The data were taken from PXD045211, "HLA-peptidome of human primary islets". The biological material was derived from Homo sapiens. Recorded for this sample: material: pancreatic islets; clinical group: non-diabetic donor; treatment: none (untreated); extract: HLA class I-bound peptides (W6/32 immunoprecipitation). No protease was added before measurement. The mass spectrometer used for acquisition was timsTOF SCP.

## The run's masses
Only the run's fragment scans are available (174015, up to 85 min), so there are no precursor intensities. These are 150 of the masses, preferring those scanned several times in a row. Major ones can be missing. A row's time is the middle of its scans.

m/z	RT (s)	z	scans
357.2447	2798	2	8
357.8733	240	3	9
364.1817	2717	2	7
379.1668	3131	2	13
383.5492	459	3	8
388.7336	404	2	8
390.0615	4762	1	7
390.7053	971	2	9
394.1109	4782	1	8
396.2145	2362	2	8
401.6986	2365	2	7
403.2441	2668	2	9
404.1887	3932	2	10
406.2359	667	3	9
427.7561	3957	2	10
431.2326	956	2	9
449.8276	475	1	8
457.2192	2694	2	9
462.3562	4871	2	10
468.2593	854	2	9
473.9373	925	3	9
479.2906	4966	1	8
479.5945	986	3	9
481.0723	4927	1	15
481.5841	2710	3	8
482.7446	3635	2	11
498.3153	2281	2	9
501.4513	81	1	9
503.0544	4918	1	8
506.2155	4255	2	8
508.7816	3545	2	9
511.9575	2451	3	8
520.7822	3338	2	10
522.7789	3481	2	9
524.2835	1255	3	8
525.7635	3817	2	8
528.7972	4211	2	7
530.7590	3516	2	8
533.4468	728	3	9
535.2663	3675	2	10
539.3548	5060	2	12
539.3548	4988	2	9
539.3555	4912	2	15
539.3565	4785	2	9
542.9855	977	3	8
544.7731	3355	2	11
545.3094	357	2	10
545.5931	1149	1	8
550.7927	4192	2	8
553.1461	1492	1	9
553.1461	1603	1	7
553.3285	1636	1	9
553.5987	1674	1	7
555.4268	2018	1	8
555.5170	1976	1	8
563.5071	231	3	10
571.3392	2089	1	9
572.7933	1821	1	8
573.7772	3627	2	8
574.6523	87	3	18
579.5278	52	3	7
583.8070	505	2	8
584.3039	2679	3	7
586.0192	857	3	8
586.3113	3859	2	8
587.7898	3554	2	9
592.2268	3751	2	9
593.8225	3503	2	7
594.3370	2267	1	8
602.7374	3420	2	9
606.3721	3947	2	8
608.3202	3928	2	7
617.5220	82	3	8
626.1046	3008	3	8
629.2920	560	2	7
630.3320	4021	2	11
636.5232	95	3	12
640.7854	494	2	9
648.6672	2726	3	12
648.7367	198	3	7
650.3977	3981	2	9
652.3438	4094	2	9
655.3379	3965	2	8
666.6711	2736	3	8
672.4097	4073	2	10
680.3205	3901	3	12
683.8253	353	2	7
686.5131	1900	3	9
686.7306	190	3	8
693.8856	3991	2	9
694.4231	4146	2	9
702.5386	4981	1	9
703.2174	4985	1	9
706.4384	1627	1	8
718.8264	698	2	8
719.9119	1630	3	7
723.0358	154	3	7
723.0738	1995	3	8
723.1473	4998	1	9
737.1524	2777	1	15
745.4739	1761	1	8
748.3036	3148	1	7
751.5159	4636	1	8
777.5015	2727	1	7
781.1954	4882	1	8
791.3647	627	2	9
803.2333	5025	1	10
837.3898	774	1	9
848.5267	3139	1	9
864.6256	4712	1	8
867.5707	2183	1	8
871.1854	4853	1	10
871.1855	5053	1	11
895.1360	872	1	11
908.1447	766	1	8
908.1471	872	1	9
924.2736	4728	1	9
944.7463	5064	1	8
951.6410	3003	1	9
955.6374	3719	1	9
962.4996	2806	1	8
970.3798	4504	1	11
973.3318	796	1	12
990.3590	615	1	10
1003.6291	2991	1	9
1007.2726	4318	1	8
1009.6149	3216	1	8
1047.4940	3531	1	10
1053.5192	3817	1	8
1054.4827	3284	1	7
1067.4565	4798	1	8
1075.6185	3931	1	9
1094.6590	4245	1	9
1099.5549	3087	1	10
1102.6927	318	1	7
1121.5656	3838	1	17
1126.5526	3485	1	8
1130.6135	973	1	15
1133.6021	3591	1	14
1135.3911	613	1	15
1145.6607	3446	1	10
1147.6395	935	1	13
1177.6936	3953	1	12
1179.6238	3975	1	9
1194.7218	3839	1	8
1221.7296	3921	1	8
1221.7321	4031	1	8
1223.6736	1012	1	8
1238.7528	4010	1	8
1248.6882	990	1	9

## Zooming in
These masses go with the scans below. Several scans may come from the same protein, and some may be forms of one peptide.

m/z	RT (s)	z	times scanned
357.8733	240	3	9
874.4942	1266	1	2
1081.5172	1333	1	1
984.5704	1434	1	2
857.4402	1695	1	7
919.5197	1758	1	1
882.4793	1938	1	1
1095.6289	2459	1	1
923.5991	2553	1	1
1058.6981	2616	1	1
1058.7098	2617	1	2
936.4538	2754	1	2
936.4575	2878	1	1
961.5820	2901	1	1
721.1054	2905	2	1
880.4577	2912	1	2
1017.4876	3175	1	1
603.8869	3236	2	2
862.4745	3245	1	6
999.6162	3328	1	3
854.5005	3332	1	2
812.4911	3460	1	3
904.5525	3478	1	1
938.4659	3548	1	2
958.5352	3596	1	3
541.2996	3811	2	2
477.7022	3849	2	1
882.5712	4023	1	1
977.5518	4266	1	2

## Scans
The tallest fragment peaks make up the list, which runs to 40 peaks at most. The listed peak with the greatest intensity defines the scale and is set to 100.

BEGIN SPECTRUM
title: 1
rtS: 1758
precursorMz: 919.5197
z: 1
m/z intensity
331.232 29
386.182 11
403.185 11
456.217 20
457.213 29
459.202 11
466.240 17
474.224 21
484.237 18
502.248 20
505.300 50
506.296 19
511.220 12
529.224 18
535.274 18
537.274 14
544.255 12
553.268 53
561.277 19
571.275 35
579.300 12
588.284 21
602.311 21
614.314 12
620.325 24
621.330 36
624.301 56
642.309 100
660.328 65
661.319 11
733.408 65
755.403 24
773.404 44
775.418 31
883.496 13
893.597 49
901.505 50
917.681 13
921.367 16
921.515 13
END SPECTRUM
Top hit: SVLDSSALK (confidence 99%)
Peaks accounted for: 642.31: b(7)-H2O; 660.33: b(7); 733.41: y(7); 901.51: p-H2O; 505.30: y(5); 773.40: b(8); 571.28: b(6)-H2O; 331.23: y(3); 755.40: b(8)-H2O; 620.33: y(6); 602.31: y(6)-H2O; 502.25: b(5); 506.30: y(5) isotope; 484.24: b(5)-H2O; 403.19: internal LDSS

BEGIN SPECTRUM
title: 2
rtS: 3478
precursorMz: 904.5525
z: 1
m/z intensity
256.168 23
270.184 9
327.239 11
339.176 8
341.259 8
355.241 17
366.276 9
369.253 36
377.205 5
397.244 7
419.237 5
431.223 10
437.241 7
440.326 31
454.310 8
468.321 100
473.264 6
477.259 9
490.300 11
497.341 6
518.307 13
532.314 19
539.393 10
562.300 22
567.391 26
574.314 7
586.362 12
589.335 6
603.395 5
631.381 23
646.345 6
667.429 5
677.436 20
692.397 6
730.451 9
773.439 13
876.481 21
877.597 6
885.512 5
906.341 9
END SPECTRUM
Top hit: VLVGVVYGV (confidence 98%)
Peaks accounted for: 468.32: b(5); 369.25: b(4); 440.33: a(5); 567.39: b(6); 256.17: internal VGV; 355.24: internal VGVV; 539.39: a(6); 270.18: internal LVG; 730.45: b(7); 341.26: a(4); 437.24: y(4); 692.40: y(7); 419.24: y(4)-H2O

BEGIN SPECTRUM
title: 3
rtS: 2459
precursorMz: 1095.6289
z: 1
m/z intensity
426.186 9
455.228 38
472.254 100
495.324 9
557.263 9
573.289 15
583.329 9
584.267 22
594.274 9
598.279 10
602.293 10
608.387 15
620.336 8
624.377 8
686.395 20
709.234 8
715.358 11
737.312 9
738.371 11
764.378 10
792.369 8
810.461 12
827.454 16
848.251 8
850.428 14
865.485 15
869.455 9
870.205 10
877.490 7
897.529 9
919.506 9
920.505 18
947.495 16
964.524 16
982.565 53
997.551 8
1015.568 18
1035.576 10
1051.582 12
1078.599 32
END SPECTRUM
Top hit: RVTDEILHL (confidence 99%)
Peaks accounted for: 472.25: b(4); 455.23: b(4)-NH3; 1078.60: p-NH3; 584.27: b(5)-NH3; 964.52: b(8); 827.45: b(7); 947.50: b(8)-NH3; 810.46: b(7)-NH3; 495.32: y(4); 624.38: y(5)

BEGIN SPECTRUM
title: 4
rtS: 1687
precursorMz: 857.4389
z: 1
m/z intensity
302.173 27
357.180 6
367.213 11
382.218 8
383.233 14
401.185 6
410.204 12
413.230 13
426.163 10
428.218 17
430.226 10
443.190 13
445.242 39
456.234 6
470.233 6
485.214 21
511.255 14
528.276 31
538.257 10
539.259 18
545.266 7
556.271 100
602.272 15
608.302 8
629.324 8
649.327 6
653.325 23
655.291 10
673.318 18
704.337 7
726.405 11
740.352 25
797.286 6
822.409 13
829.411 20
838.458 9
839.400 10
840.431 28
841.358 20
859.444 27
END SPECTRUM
Top hit: ALAGDQPSV (confidence 99%)
Peaks accounted for: 556.27: b(6); 528.28: a(6); 840.43: p-NH3; 302.17: y(3); 740.35: b(8); 653.33: b(7); 539.26: b(6)-NH3; 673.32: y(7); 428.22: b(5); 602.27: y(6); 410.20: b(5)-H2O; 430.23: y(4); 839.40: p-H2O; 655.29: y(7)-H2O; 538.26: b(6)-H2O; 545.27: y(5); 357.18: internal LAGD

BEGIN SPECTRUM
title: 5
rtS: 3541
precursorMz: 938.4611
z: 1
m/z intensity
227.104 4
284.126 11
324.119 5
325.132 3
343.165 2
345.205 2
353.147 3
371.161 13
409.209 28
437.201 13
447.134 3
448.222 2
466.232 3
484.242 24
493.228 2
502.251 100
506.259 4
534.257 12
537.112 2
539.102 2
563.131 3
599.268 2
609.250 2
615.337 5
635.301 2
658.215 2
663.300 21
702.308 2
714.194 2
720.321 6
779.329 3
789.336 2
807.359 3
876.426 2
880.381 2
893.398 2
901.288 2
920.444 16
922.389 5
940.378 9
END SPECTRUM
Top hit: [Gln->pyro-Glu]-QPDLPEGSL (confidence 99%)
Peaks accounted for: 502.25: y(5); 409.21: a(4); 484.24: y(5)-H2O; 663.30: b(6); 920.44: p-H2O; 437.20: b(4); 371.16: internal PEGS; 534.26: b(5); 284.13: internal PEG; 720.32: b(7); 615.34: y(6); 324.12: b(3); 227.10: internal PE; 506.26: a(5); 807.36: b(8); 635.30: a(6); 789.34: b(8)-H2O; 702.31: b(7)-H2O

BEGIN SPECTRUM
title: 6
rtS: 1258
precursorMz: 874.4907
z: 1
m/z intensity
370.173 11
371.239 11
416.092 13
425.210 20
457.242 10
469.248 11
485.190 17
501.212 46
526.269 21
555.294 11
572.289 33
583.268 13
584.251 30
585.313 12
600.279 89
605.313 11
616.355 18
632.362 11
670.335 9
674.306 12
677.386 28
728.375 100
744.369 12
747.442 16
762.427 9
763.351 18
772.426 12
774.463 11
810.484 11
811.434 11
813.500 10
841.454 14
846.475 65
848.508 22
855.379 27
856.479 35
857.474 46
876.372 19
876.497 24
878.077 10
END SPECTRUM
Top hit: PTGNMVKK (confidence 95%)
Peaks accounted for: 728.38: b(7); 600.28: b(6); 857.47: p-NH3; 501.21: b(5); 856.48: p-H2O; 572.29: a(6); 583.27: b(6)-NH3; 370.17: b(4)

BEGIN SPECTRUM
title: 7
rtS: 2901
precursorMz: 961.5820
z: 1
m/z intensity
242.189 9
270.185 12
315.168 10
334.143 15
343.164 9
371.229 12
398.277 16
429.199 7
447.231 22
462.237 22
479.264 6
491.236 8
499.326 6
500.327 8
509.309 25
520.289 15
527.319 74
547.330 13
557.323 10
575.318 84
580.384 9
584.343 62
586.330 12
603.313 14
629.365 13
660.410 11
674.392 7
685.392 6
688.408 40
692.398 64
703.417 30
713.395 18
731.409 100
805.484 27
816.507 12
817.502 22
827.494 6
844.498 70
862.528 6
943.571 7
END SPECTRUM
Top hit: GVLKEGFLV (confidence 99%)
Peaks accounted for: 731.41: b(7); 527.32: b(5); 844.50: b(8); 692.40: y(6); 584.34: b(6); 703.42: a(7); 805.48: y(7); 509.31: b(5)-H2O; 447.23: internal EGFL; 462.24: internal KEGF; 713.40: b(7)-H2O; 398.28: b(4); 334.14: internal EGF; 270.19: b(3); 816.51: a(8); 371.23: internal LKE; 315.17: internal KEG; 242.19: a(3); 943.57: p-H2O; 674.39: y(6)-H2O; 499.33: a(5)

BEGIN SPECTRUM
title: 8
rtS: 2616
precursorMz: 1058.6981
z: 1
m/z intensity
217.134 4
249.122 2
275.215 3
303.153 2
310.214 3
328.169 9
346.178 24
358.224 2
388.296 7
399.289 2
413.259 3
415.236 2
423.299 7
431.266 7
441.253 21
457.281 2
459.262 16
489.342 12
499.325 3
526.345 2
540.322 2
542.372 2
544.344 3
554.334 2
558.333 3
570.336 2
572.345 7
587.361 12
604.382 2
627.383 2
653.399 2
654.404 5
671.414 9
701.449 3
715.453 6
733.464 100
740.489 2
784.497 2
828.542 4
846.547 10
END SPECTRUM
Top hit: LVIPFTIKK (confidence 99%)
Peaks accounted for: 733.46: y(6); 346.18: internal PFT; 459.26: internal IPFT; 587.36: internal PFTIK; 489.34: y(4); 846.55: y(7); 328.17: internal PFT-H2O; 671.41: b(6); 423.30: b(4); 388.30: y(3); 715.45: y(6)-H2O; 828.54: y(7)-H2O; 310.21: internal VIP; 784.50: b(7); 249.12: internal FT; 653.40: b(6)-H2O; 457.28: internal VIPF

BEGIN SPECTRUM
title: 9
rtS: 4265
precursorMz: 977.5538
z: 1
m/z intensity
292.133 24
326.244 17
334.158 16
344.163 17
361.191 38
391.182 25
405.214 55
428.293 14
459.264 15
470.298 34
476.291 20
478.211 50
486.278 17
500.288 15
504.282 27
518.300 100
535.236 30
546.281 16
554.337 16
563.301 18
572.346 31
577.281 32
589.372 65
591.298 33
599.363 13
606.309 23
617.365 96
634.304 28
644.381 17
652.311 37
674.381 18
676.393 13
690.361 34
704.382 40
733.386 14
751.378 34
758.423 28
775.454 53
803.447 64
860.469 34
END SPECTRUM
Top hit: LLVSGFWGV (confidence 99%)
Peaks accounted for: 617.37: b(6); 589.37: a(6); 803.45: b(7); 775.45: a(7); 478.21: internal SGFW; 361.19: y(3); 652.31: y(6); 470.30: b(5); 860.47: b(8); 751.38: y(7); 634.30: y(6)-H2O; 391.18: internal GFW; 292.13: internal SGF; 326.24: b(3)

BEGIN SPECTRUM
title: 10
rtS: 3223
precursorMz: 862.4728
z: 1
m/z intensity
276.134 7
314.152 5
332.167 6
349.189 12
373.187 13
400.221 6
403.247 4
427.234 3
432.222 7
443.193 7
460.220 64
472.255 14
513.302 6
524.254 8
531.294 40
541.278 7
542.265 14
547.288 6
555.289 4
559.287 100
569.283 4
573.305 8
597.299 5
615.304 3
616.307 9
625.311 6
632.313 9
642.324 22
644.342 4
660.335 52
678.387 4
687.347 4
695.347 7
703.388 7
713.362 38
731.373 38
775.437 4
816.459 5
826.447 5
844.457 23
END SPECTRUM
Top hit: SPFQVTAL (confidence 99%)
Peaks accounted for: 559.29: b(5); 460.22: b(4); 660.34: b(6); 531.29: a(5); 713.36: b(7)-H2O; 731.37: b(7); 844.46: p-H2O; 642.32: b(6)-H2O; 472.26: internal PFQV; 542.27: b(5)-NH3; 373.19: internal PFQ; 573.31: internal PFQVT; 443.19: b(4)-NH3; 703.39: a(7); 276.13: internal FQ; 541.28: b(5)-H2O; 432.22: a(4); 513.30: y(5)-H2O; 400.22: internal QVTA; 644.34: internal PFQVTA; 775.44: y(7); 678.39: y(6)

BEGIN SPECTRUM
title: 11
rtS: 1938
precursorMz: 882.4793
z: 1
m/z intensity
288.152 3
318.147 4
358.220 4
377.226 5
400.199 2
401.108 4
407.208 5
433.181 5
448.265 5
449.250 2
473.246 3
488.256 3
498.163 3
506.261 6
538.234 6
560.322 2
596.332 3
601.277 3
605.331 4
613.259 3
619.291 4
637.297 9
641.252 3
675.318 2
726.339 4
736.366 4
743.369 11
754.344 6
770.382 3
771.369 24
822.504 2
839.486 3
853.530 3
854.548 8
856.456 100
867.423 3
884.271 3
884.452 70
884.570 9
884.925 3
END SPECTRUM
Top hit: VSTFAMVK (confidence 90%)
Peaks accounted for: 637.30: b(6); 506.26: b(5); 377.23: y(3); 448.27: y(4); 619.29: b(6)-H2O; 736.37: b(7); 488.26: b(5)-H2O; 288.15: b(3)

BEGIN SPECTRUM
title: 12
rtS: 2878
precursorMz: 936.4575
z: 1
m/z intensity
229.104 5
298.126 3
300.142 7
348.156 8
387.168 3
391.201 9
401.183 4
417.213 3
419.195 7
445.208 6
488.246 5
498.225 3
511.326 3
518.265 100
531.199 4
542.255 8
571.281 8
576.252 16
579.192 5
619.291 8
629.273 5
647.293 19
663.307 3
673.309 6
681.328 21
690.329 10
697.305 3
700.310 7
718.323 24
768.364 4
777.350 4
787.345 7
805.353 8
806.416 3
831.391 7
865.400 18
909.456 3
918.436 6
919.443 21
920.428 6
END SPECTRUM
Top hit: APSYPMASL (confidence 99%)
Peaks accounted for: 518.27: y(5); 718.32: b(7); 919.44: p-NH3; 681.33: y(6); 647.29: b(6); 865.40: y(8); 576.25: internal PSYPM; 690.33: a(7); 391.20: a(4); 805.35: b(8); 619.29: a(6); 348.16: internal PSY; 700.31: b(7)-H2O; 300.14: internal PMA; 419.20: b(4); 787.35: b(8)-H2O; 445.21: internal PSYP; 918.44: p-H2O; 229.10: internal PM; 629.27: b(6)-H2O; 401.18: b(4)-H2O; 768.36: y(7); 777.35: a(8); 663.31: y(6)-H2O; 498.23: b(5)-H2O; 387.17: internal PMAS

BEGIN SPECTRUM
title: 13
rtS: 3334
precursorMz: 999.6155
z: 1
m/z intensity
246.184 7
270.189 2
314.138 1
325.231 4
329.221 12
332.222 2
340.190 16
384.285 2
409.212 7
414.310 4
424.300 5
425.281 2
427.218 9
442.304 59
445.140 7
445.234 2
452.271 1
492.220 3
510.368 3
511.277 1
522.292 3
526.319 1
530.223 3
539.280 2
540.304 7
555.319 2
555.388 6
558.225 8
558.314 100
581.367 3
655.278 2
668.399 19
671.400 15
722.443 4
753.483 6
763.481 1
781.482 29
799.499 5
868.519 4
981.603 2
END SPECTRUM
Top hit: SLKIPEISI (confidence 99%)
Peaks accounted for: 558.31: y(5); 442.30: b(4); 781.48: b(7); 668.40: b(6); 340.19: internal IPE; 671.40: y(6); 329.22: b(3); 427.22: internal PEIS; 540.30: y(5)-H2O; 753.48: a(7); 424.30: b(4)-H2O; 799.50: y(7); 868.52: b(8); 414.31: a(4); 981.60: p-H2O; 332.22: y(3); 425.28: b(4)-NH3; 763.48: b(7)-H2O

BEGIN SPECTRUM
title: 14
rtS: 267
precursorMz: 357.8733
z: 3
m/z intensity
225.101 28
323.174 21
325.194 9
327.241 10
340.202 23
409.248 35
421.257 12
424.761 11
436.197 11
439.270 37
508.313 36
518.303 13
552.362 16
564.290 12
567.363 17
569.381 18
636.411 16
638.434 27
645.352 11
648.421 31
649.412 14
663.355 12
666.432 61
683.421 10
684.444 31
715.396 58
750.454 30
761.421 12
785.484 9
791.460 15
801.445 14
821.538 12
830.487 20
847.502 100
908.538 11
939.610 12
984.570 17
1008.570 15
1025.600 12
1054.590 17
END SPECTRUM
Top hit: SHPNKVKVY (confidence 99%)
Peaks accounted for: 847.50: y(7); 666.43: internal PNKVKV; 439.27: internal PNKV; 508.31: y(4); 409.25: y(3); 750.45: y(6); 225.10: b(2); 340.20: internal PNK; 323.17: b(6)-H2O++; 830.49: y(7)-NH3; 984.57: y(8); 567.36: internal PNKVK; 636.41: y(5); 791.46: b(7); 663.36: b(6); 564.29: b(5); 436.20: b(4); 645.35: b(6)-H2O; 327.24: internal VKV

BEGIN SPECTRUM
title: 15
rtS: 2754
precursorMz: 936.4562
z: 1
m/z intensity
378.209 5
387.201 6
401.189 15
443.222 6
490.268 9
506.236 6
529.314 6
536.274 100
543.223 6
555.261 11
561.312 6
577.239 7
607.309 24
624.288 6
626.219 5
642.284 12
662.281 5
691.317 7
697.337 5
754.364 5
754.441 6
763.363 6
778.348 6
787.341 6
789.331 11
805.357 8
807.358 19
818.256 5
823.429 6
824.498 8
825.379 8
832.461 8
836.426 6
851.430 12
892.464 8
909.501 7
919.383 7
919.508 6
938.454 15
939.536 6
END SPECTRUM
Top hit: TPMAPGSYL (confidence 95%)
Peaks accounted for: 536.27: y(5); 607.31: y(6); 401.19: b(4); 555.26: b(6); 805.36: b(8); 624.29: b(7)-H2O; 787.34: b(8)-H2O

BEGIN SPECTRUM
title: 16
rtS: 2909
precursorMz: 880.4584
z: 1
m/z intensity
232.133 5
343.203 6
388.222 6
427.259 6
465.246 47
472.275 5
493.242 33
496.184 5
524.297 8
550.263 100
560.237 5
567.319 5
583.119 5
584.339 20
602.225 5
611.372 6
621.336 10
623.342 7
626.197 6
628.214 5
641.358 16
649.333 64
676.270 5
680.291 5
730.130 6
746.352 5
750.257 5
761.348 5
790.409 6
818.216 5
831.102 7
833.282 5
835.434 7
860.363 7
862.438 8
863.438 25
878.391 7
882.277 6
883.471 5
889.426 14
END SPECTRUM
Top hit: [Gln->pyro-Glu]-QQGPVGVNV (confidence 99%)
Peaks accounted for: 550.26: b(6); 649.33: b(7); 465.25: a(5); 493.24: b(5); 863.44: p-NH3; 584.34: y(6); 641.36: y(7); 621.34: a(7); 862.44: p-H2O; 388.22: y(4); 746.35: b(8)-NH3; 567.32: y(6)-NH3; 232.13: y(2)

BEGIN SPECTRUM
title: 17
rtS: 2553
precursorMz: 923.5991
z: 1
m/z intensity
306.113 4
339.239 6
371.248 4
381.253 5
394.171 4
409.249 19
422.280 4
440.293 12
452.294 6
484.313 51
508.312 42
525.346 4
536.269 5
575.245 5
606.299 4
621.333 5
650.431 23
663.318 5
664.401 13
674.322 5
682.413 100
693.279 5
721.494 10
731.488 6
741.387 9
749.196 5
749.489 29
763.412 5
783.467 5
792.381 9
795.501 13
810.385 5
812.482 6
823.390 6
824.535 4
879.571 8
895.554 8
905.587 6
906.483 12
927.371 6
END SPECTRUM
Top hit: KIPTPIVGV (confidence 99%)
Peaks accounted for: 682.41: y(7); 484.31: y(5); 508.31: internal PTPIV; 749.49: b(7); 650.43: b(6); 409.25: internal IPTP; 664.40: y(7)-H2O; 795.50: y(8); 440.29: b(4); 721.49: a(7); 905.59: p-H2O; 731.49: b(7)-H2O; 339.24: b(3); 422.28: b(4)-H2O

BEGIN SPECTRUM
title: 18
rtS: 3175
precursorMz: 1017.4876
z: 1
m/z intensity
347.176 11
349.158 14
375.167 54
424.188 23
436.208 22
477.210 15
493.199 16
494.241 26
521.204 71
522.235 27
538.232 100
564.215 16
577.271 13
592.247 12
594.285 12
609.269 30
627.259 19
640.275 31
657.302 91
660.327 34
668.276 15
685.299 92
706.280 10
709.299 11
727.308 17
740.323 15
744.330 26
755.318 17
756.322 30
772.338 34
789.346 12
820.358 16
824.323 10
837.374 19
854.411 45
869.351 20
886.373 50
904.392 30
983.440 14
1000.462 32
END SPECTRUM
Top hit: YPYNFSNL (confidence 99%)
Peaks accounted for: 538.23: b(4); 685.30: b(5); 657.30: a(5); 521.20: b(4)-NH3; 375.17: internal PYN; 886.37: b(7); 854.41: y(7); 772.34: b(6); 1000.46: p-NH3; 609.27: internal PYNFS; 522.24: internal PYNF; 744.33: a(6); 424.19: b(3); 869.35: b(7)-NH3; 837.37: y(7)-NH3; 755.32: b(6)-NH3; 740.32: y(6)-NH3; 668.28: b(5)-NH3; 577.27: y(5)-NH3; 594.29: y(5)

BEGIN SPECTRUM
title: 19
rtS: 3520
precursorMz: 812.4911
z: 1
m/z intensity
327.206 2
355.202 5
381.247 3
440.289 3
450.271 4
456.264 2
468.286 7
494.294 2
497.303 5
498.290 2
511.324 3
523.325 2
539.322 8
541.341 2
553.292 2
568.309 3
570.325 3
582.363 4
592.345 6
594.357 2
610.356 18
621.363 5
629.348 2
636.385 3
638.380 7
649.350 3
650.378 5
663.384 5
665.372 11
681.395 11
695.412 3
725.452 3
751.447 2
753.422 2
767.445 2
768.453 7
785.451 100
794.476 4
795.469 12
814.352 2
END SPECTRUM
Top hit: SPGLLAAAL (confidence 95%)
Peaks accounted for: 610.36: b(7); 795.47: p-NH3; 681.40: b(8); 539.32: b(6); 468.29: b(5); 592.35: b(7)-H2O; 663.38: b(8)-H2O; 355.20: b(4); 794.48: p-H2O; 582.36: a(7); 450.27: b(5)-H2O; 511.32: a(6); 381.25: internal PGLL; 440.29: a(5); 725.45: y(8); 327.21: y(4)-H2O; 523.33: internal PGLLAA

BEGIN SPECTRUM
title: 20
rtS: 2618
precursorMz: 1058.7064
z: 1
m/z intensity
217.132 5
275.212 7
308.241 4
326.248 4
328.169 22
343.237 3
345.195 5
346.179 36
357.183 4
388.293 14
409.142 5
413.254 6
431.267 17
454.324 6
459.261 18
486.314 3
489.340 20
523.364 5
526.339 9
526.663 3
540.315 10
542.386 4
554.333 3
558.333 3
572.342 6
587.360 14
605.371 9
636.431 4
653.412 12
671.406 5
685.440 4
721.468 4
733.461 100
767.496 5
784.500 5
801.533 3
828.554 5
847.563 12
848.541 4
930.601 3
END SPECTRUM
The same precursor as scan 8 and at about the same time. Shared peaks include that scan's b(6), b(7), y(3), y(4) and y(6).
Top hit: LVIPFTIKK (confidence 99%)
Peaks accounted for: 733.46: y(6); 346.18: internal PFT; 328.17: internal PFT-H2O; 489.34: y(4); 459.26: internal IPFT; 388.29: y(3); 587.36: internal PFTIK; 653.41: b(6)-H2O; 275.21: y(2); 828.55: y(7)-H2O; 671.41: b(6); 784.50: b(7); 636.43: y(5); 326.25: b(3); 343.24: internal TIK

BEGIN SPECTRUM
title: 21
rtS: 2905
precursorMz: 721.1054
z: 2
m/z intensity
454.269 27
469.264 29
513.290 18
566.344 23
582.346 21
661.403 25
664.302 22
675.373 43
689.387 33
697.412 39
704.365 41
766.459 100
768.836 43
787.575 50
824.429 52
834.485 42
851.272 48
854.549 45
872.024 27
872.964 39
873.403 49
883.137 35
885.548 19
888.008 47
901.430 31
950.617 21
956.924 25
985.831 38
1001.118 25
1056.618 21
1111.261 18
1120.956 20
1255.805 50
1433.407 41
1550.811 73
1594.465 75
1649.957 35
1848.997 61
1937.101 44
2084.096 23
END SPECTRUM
Top hit: unidentified

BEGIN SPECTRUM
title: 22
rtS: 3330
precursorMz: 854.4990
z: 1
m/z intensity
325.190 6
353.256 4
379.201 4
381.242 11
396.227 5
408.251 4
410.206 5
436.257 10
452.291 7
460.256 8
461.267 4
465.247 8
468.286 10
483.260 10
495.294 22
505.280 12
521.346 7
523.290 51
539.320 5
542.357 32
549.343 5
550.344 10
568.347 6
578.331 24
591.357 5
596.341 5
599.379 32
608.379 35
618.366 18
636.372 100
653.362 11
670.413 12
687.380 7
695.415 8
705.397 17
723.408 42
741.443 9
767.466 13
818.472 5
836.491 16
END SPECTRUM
Top hit: SPAGPILSI (confidence 99%)
Peaks accounted for: 636.37: b(7); 523.29: b(6); 723.41: b(8); 608.38: a(7); 542.36: y(5); 599.38: y(6); 495.29: a(6); 618.37: b(7)-H2O; 705.40: b(8)-H2O; 836.49: p-H2O; 767.47: y(8); 505.28: b(6)-H2O; 670.41: y(7); 436.26: internal PAGPI; 695.42: a(8); 410.21: b(5); 549.34: internal PAGPIL

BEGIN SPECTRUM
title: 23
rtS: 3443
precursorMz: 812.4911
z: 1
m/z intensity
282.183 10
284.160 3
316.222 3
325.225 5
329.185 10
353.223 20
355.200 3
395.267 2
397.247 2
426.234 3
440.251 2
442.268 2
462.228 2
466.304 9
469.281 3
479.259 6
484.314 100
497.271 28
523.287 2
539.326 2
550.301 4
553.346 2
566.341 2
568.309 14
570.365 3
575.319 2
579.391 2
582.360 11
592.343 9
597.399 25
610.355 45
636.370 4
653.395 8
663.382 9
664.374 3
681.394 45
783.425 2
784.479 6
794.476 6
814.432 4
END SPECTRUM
Top hit: SQLPALAI (confidence 99%)
Peaks accounted for: 484.31: y(5); 610.36: b(6); 681.39: b(7); 497.27: b(5); 597.40: y(6); 353.22: internal PALA; 582.36: a(6); 329.19: b(3); 282.18: internal LPA; 592.34: b(6)-H2O; 663.38: b(7)-H2O; 653.40: a(7); 479.26: b(5)-H2O; 794.48: p-H2O; 426.23: b(4); 316.22: y(3); 664.37: b(7)-NH3; 469.28: a(5); 395.27: internal LPAL

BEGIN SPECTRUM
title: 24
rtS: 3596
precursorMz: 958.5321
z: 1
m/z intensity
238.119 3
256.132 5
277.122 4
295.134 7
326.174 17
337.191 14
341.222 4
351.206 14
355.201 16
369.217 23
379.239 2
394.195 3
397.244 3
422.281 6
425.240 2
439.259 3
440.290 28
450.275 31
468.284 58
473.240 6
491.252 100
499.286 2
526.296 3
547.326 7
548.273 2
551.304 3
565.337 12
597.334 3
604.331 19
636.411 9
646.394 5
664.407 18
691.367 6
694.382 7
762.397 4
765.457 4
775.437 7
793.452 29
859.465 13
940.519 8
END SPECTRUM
Top hit: VPASLPVEF (confidence 99%)
Peaks accounted for: 491.25: y(4); 468.28: b(5); 450.28: b(5)-H2O; 793.45: b(8); 440.29: a(5); 369.22: internal PASL; 604.33: y(5); 664.41: b(7); 326.17: internal PVE; 355.20: b(4); 337.19: b(4)-H2O; 859.47: y(8); 565.34: b(6); 636.41: a(7); 940.52: p-H2O; 547.33: b(6)-H2O; 775.44: b(8)-H2O; 295.13: y(2); 473.24: y(4)-H2O; 691.37: y(6); 256.13: internal PAS; 646.39: b(7)-H2O; 765.46: a(8); 277.12: y(2)-H2O; 762.40: y(7); 397.24: internal SLPV; 439.26: internal LPVE; 394.20: y(3); 238.12: internal PAS-H2O

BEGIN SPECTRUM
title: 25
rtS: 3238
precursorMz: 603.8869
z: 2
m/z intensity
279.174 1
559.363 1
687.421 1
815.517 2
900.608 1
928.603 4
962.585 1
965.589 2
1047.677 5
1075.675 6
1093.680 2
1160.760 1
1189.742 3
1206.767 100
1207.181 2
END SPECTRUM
Top hit: KLFQGKILFI (confidence 90%)
Peaks accounted for: 1206.77: p; 1075.68: b(9); 1047.68: a(9); 928.60: b(8); 815.52: b(7); 965.59: y(8); 900.61: a(8); 279.17: y(2)

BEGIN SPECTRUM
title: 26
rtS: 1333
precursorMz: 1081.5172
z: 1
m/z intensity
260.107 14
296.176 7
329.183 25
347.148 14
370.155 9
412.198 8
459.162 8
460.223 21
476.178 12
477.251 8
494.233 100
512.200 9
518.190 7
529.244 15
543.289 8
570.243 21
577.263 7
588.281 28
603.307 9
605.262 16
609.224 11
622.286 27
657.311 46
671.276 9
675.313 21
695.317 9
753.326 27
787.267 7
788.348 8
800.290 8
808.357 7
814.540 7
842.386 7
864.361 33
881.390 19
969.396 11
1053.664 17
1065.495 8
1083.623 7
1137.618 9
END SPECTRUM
Top hit: SLQMQSMEK (confidence 99%)
Peaks accounted for: 494.23: y(4); 864.36: y(7)-NH3; 588.28: b(5); 753.33: y(6); 622.29: y(5); 329.18: b(3); 675.31: b(6); 460.22: b(4); 881.39: y(7); 605.26: y(5)-NH3; 260.11: internal QM; 476.18: internal QSME; 788.35: b(7)-H2O

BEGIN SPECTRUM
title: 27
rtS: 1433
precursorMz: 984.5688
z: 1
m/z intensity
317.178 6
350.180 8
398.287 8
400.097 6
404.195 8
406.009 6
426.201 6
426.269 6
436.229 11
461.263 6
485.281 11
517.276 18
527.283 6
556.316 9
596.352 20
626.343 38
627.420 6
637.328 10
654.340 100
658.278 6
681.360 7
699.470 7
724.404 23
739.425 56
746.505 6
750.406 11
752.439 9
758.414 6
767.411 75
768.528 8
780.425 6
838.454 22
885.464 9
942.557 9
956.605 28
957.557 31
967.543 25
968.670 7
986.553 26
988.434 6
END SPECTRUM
Top hit: LFAGQHIAK (confidence 99%)
Peaks accounted for: 654.34: b(6); 767.41: b(7); 739.43: a(7); 626.34: a(6); 967.54: p-NH3; 724.40: y(7); 838.45: b(8); 596.35: y(5); 517.28: b(5); 436.23: internal GQHI; 750.41: b(7)-NH3; 404.20: internal FAGQ

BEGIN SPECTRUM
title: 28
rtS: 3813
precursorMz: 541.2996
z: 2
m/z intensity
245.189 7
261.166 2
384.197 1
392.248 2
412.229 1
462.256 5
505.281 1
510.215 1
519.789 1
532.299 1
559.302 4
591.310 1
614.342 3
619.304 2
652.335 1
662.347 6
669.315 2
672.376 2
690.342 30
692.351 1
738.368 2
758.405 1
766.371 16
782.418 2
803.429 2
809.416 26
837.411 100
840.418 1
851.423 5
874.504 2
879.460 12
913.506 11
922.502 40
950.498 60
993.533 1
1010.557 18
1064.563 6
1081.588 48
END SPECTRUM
Top hit: APSRFMFLL (confidence 99%)
Peaks accounted for: 837.41: b(7); 950.50: b(8); 1081.59: p; 922.50: a(8); 690.34: b(6); 809.42: a(7); 1010.56: y(8); 766.37: internal PSRFMF; 913.51: y(7); 245.19: y(2); 662.35: a(6); 559.30: b(5); 619.30: internal PSRFM; 261.17: internal FL; 993.53: y(8)-NH3; 505.28: y(4)-H2O; 532.30: p-H2O++; 412.23: b(4)

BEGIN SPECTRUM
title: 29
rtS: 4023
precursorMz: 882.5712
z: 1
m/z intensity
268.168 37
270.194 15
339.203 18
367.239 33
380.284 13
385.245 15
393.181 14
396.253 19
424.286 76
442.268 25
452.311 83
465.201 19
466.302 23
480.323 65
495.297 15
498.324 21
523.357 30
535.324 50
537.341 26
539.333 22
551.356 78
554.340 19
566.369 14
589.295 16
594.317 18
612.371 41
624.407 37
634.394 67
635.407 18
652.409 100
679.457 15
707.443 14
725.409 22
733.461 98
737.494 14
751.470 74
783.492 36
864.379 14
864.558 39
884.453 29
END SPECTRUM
Top hit: VPLGLATVL (confidence 99%)
Peaks accounted for: 652.41: b(7); 733.46: b(8)-H2O; 551.36: b(6); 751.47: b(8); 634.39: b(7)-H2O; 480.32: b(5); 864.56: p-H2O; 268.17: internal PLG; 624.41: a(7); 783.49: y(8); 367.24: b(4); 523.36: a(6); 498.32: y(5)-H2O; 635.41: b(7)-H2O isotope; 385.25: y(4)-H2O

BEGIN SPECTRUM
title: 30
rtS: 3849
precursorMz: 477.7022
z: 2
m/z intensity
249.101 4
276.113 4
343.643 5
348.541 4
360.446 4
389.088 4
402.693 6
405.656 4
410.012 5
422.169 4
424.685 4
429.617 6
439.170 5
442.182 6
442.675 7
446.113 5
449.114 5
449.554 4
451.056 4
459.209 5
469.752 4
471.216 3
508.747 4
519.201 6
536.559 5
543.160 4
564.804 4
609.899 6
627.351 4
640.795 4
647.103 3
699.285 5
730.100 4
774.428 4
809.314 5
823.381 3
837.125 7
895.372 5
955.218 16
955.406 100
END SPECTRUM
Top hit: not identified

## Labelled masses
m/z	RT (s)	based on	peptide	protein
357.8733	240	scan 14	SHPNKVKVY	FLNA
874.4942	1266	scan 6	PTGNMVKK	FLNA
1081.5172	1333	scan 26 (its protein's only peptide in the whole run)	SLQMQSMEK	ANKRD54 (rests on one peptide)
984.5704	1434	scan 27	LFAGQHIAK	FLNA
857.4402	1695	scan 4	ALAGDQPSV	FLNA
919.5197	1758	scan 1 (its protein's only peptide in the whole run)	SVLDSSALK	KIAA1671 (rests on one peptide)
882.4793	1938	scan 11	VSTFAMVK	DHCR7
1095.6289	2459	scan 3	RVTDEILHL	PAPOLA (or a close relative)
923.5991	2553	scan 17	KIPTPIVGV	PAPOLA
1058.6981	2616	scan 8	LVIPFTIKK	FLNA
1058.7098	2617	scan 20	LVIPFTIKK	FLNA
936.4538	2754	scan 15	TPMAPGSYL	FLNA
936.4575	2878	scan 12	APSYPMASL	PABPC1
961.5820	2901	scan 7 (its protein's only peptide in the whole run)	GVLKEGFLV	PLEK2 (rests on one peptide)
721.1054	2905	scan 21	not assigned	-
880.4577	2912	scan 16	[Gln->pyro-Glu]-QQGPVGVNV	FLNA
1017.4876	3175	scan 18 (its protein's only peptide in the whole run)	YPYNFSNL	ZBTB4 (rests on one peptide)
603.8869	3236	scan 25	KLFQGKILFI	ERP27
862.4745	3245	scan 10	SPFQVTAL	FLNA
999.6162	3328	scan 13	SLKIPEISI	FLNA
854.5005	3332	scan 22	SPAGPILSI	PABPC1 (or a close relative)
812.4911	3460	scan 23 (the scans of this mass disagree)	SQLPALAI	ERP27
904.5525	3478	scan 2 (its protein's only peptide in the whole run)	VLVGVVYGV	SLC9A1 (rests on one peptide)
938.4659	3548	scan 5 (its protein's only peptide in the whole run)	[Gln->pyro-Glu]-QPDLPEGSL	THEMIS2 (rests on one peptide)
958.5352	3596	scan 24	VPASLPVEF	FLNA
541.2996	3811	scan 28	APSRFMFLL	ERP27
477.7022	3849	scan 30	not assigned	-
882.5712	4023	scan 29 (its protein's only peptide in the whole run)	VPLGLATVL	CHMP7 (rests on one peptide)
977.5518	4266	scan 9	LLVSGFWGV	DHCR7

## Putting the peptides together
- Scans 3 and 17: 2 peptides of Poly(A) polymerase alpha (PAPOLA, P51003). These scans cover residues 205-213 and 641-649 of its 745 residues. 1 of the peptides could also come from a close relative.
- Scans 4, 6, 8, 10, 13, 14, 15, 16, 20, 24 and 27: 10 peptides of Filamin-A (FLNA, P21333). These scans cover residues 293-300, 359-367, 767-775, 941-949, 1560-1568, 1734-1748, 1793-1801, 2163-2171 and 2488-2496 of its 2647 residues.
- Scans 9 and 11: 2 peptides of 7-dehydrocholesterol reductase (DHCR7, Q9UBM7). These scans cover residues 191-198 and 394-402 of its 475 residues.
- Scans 12 and 22: 2 peptides of Polyadenylate-binding protein 1 (PABPC1, P11940). These scans cover residues 5-13 and 32-40 of its 636 residues. 1 of the peptides could also come from a close relative.
- Scans 23, 25 and 28: 3 peptides of Endoplasmic reticulum resident protein 27 (ERP27, Q96DN0). These scans cover residues 4-12, 187-196 and 217-224 of its 273 residues.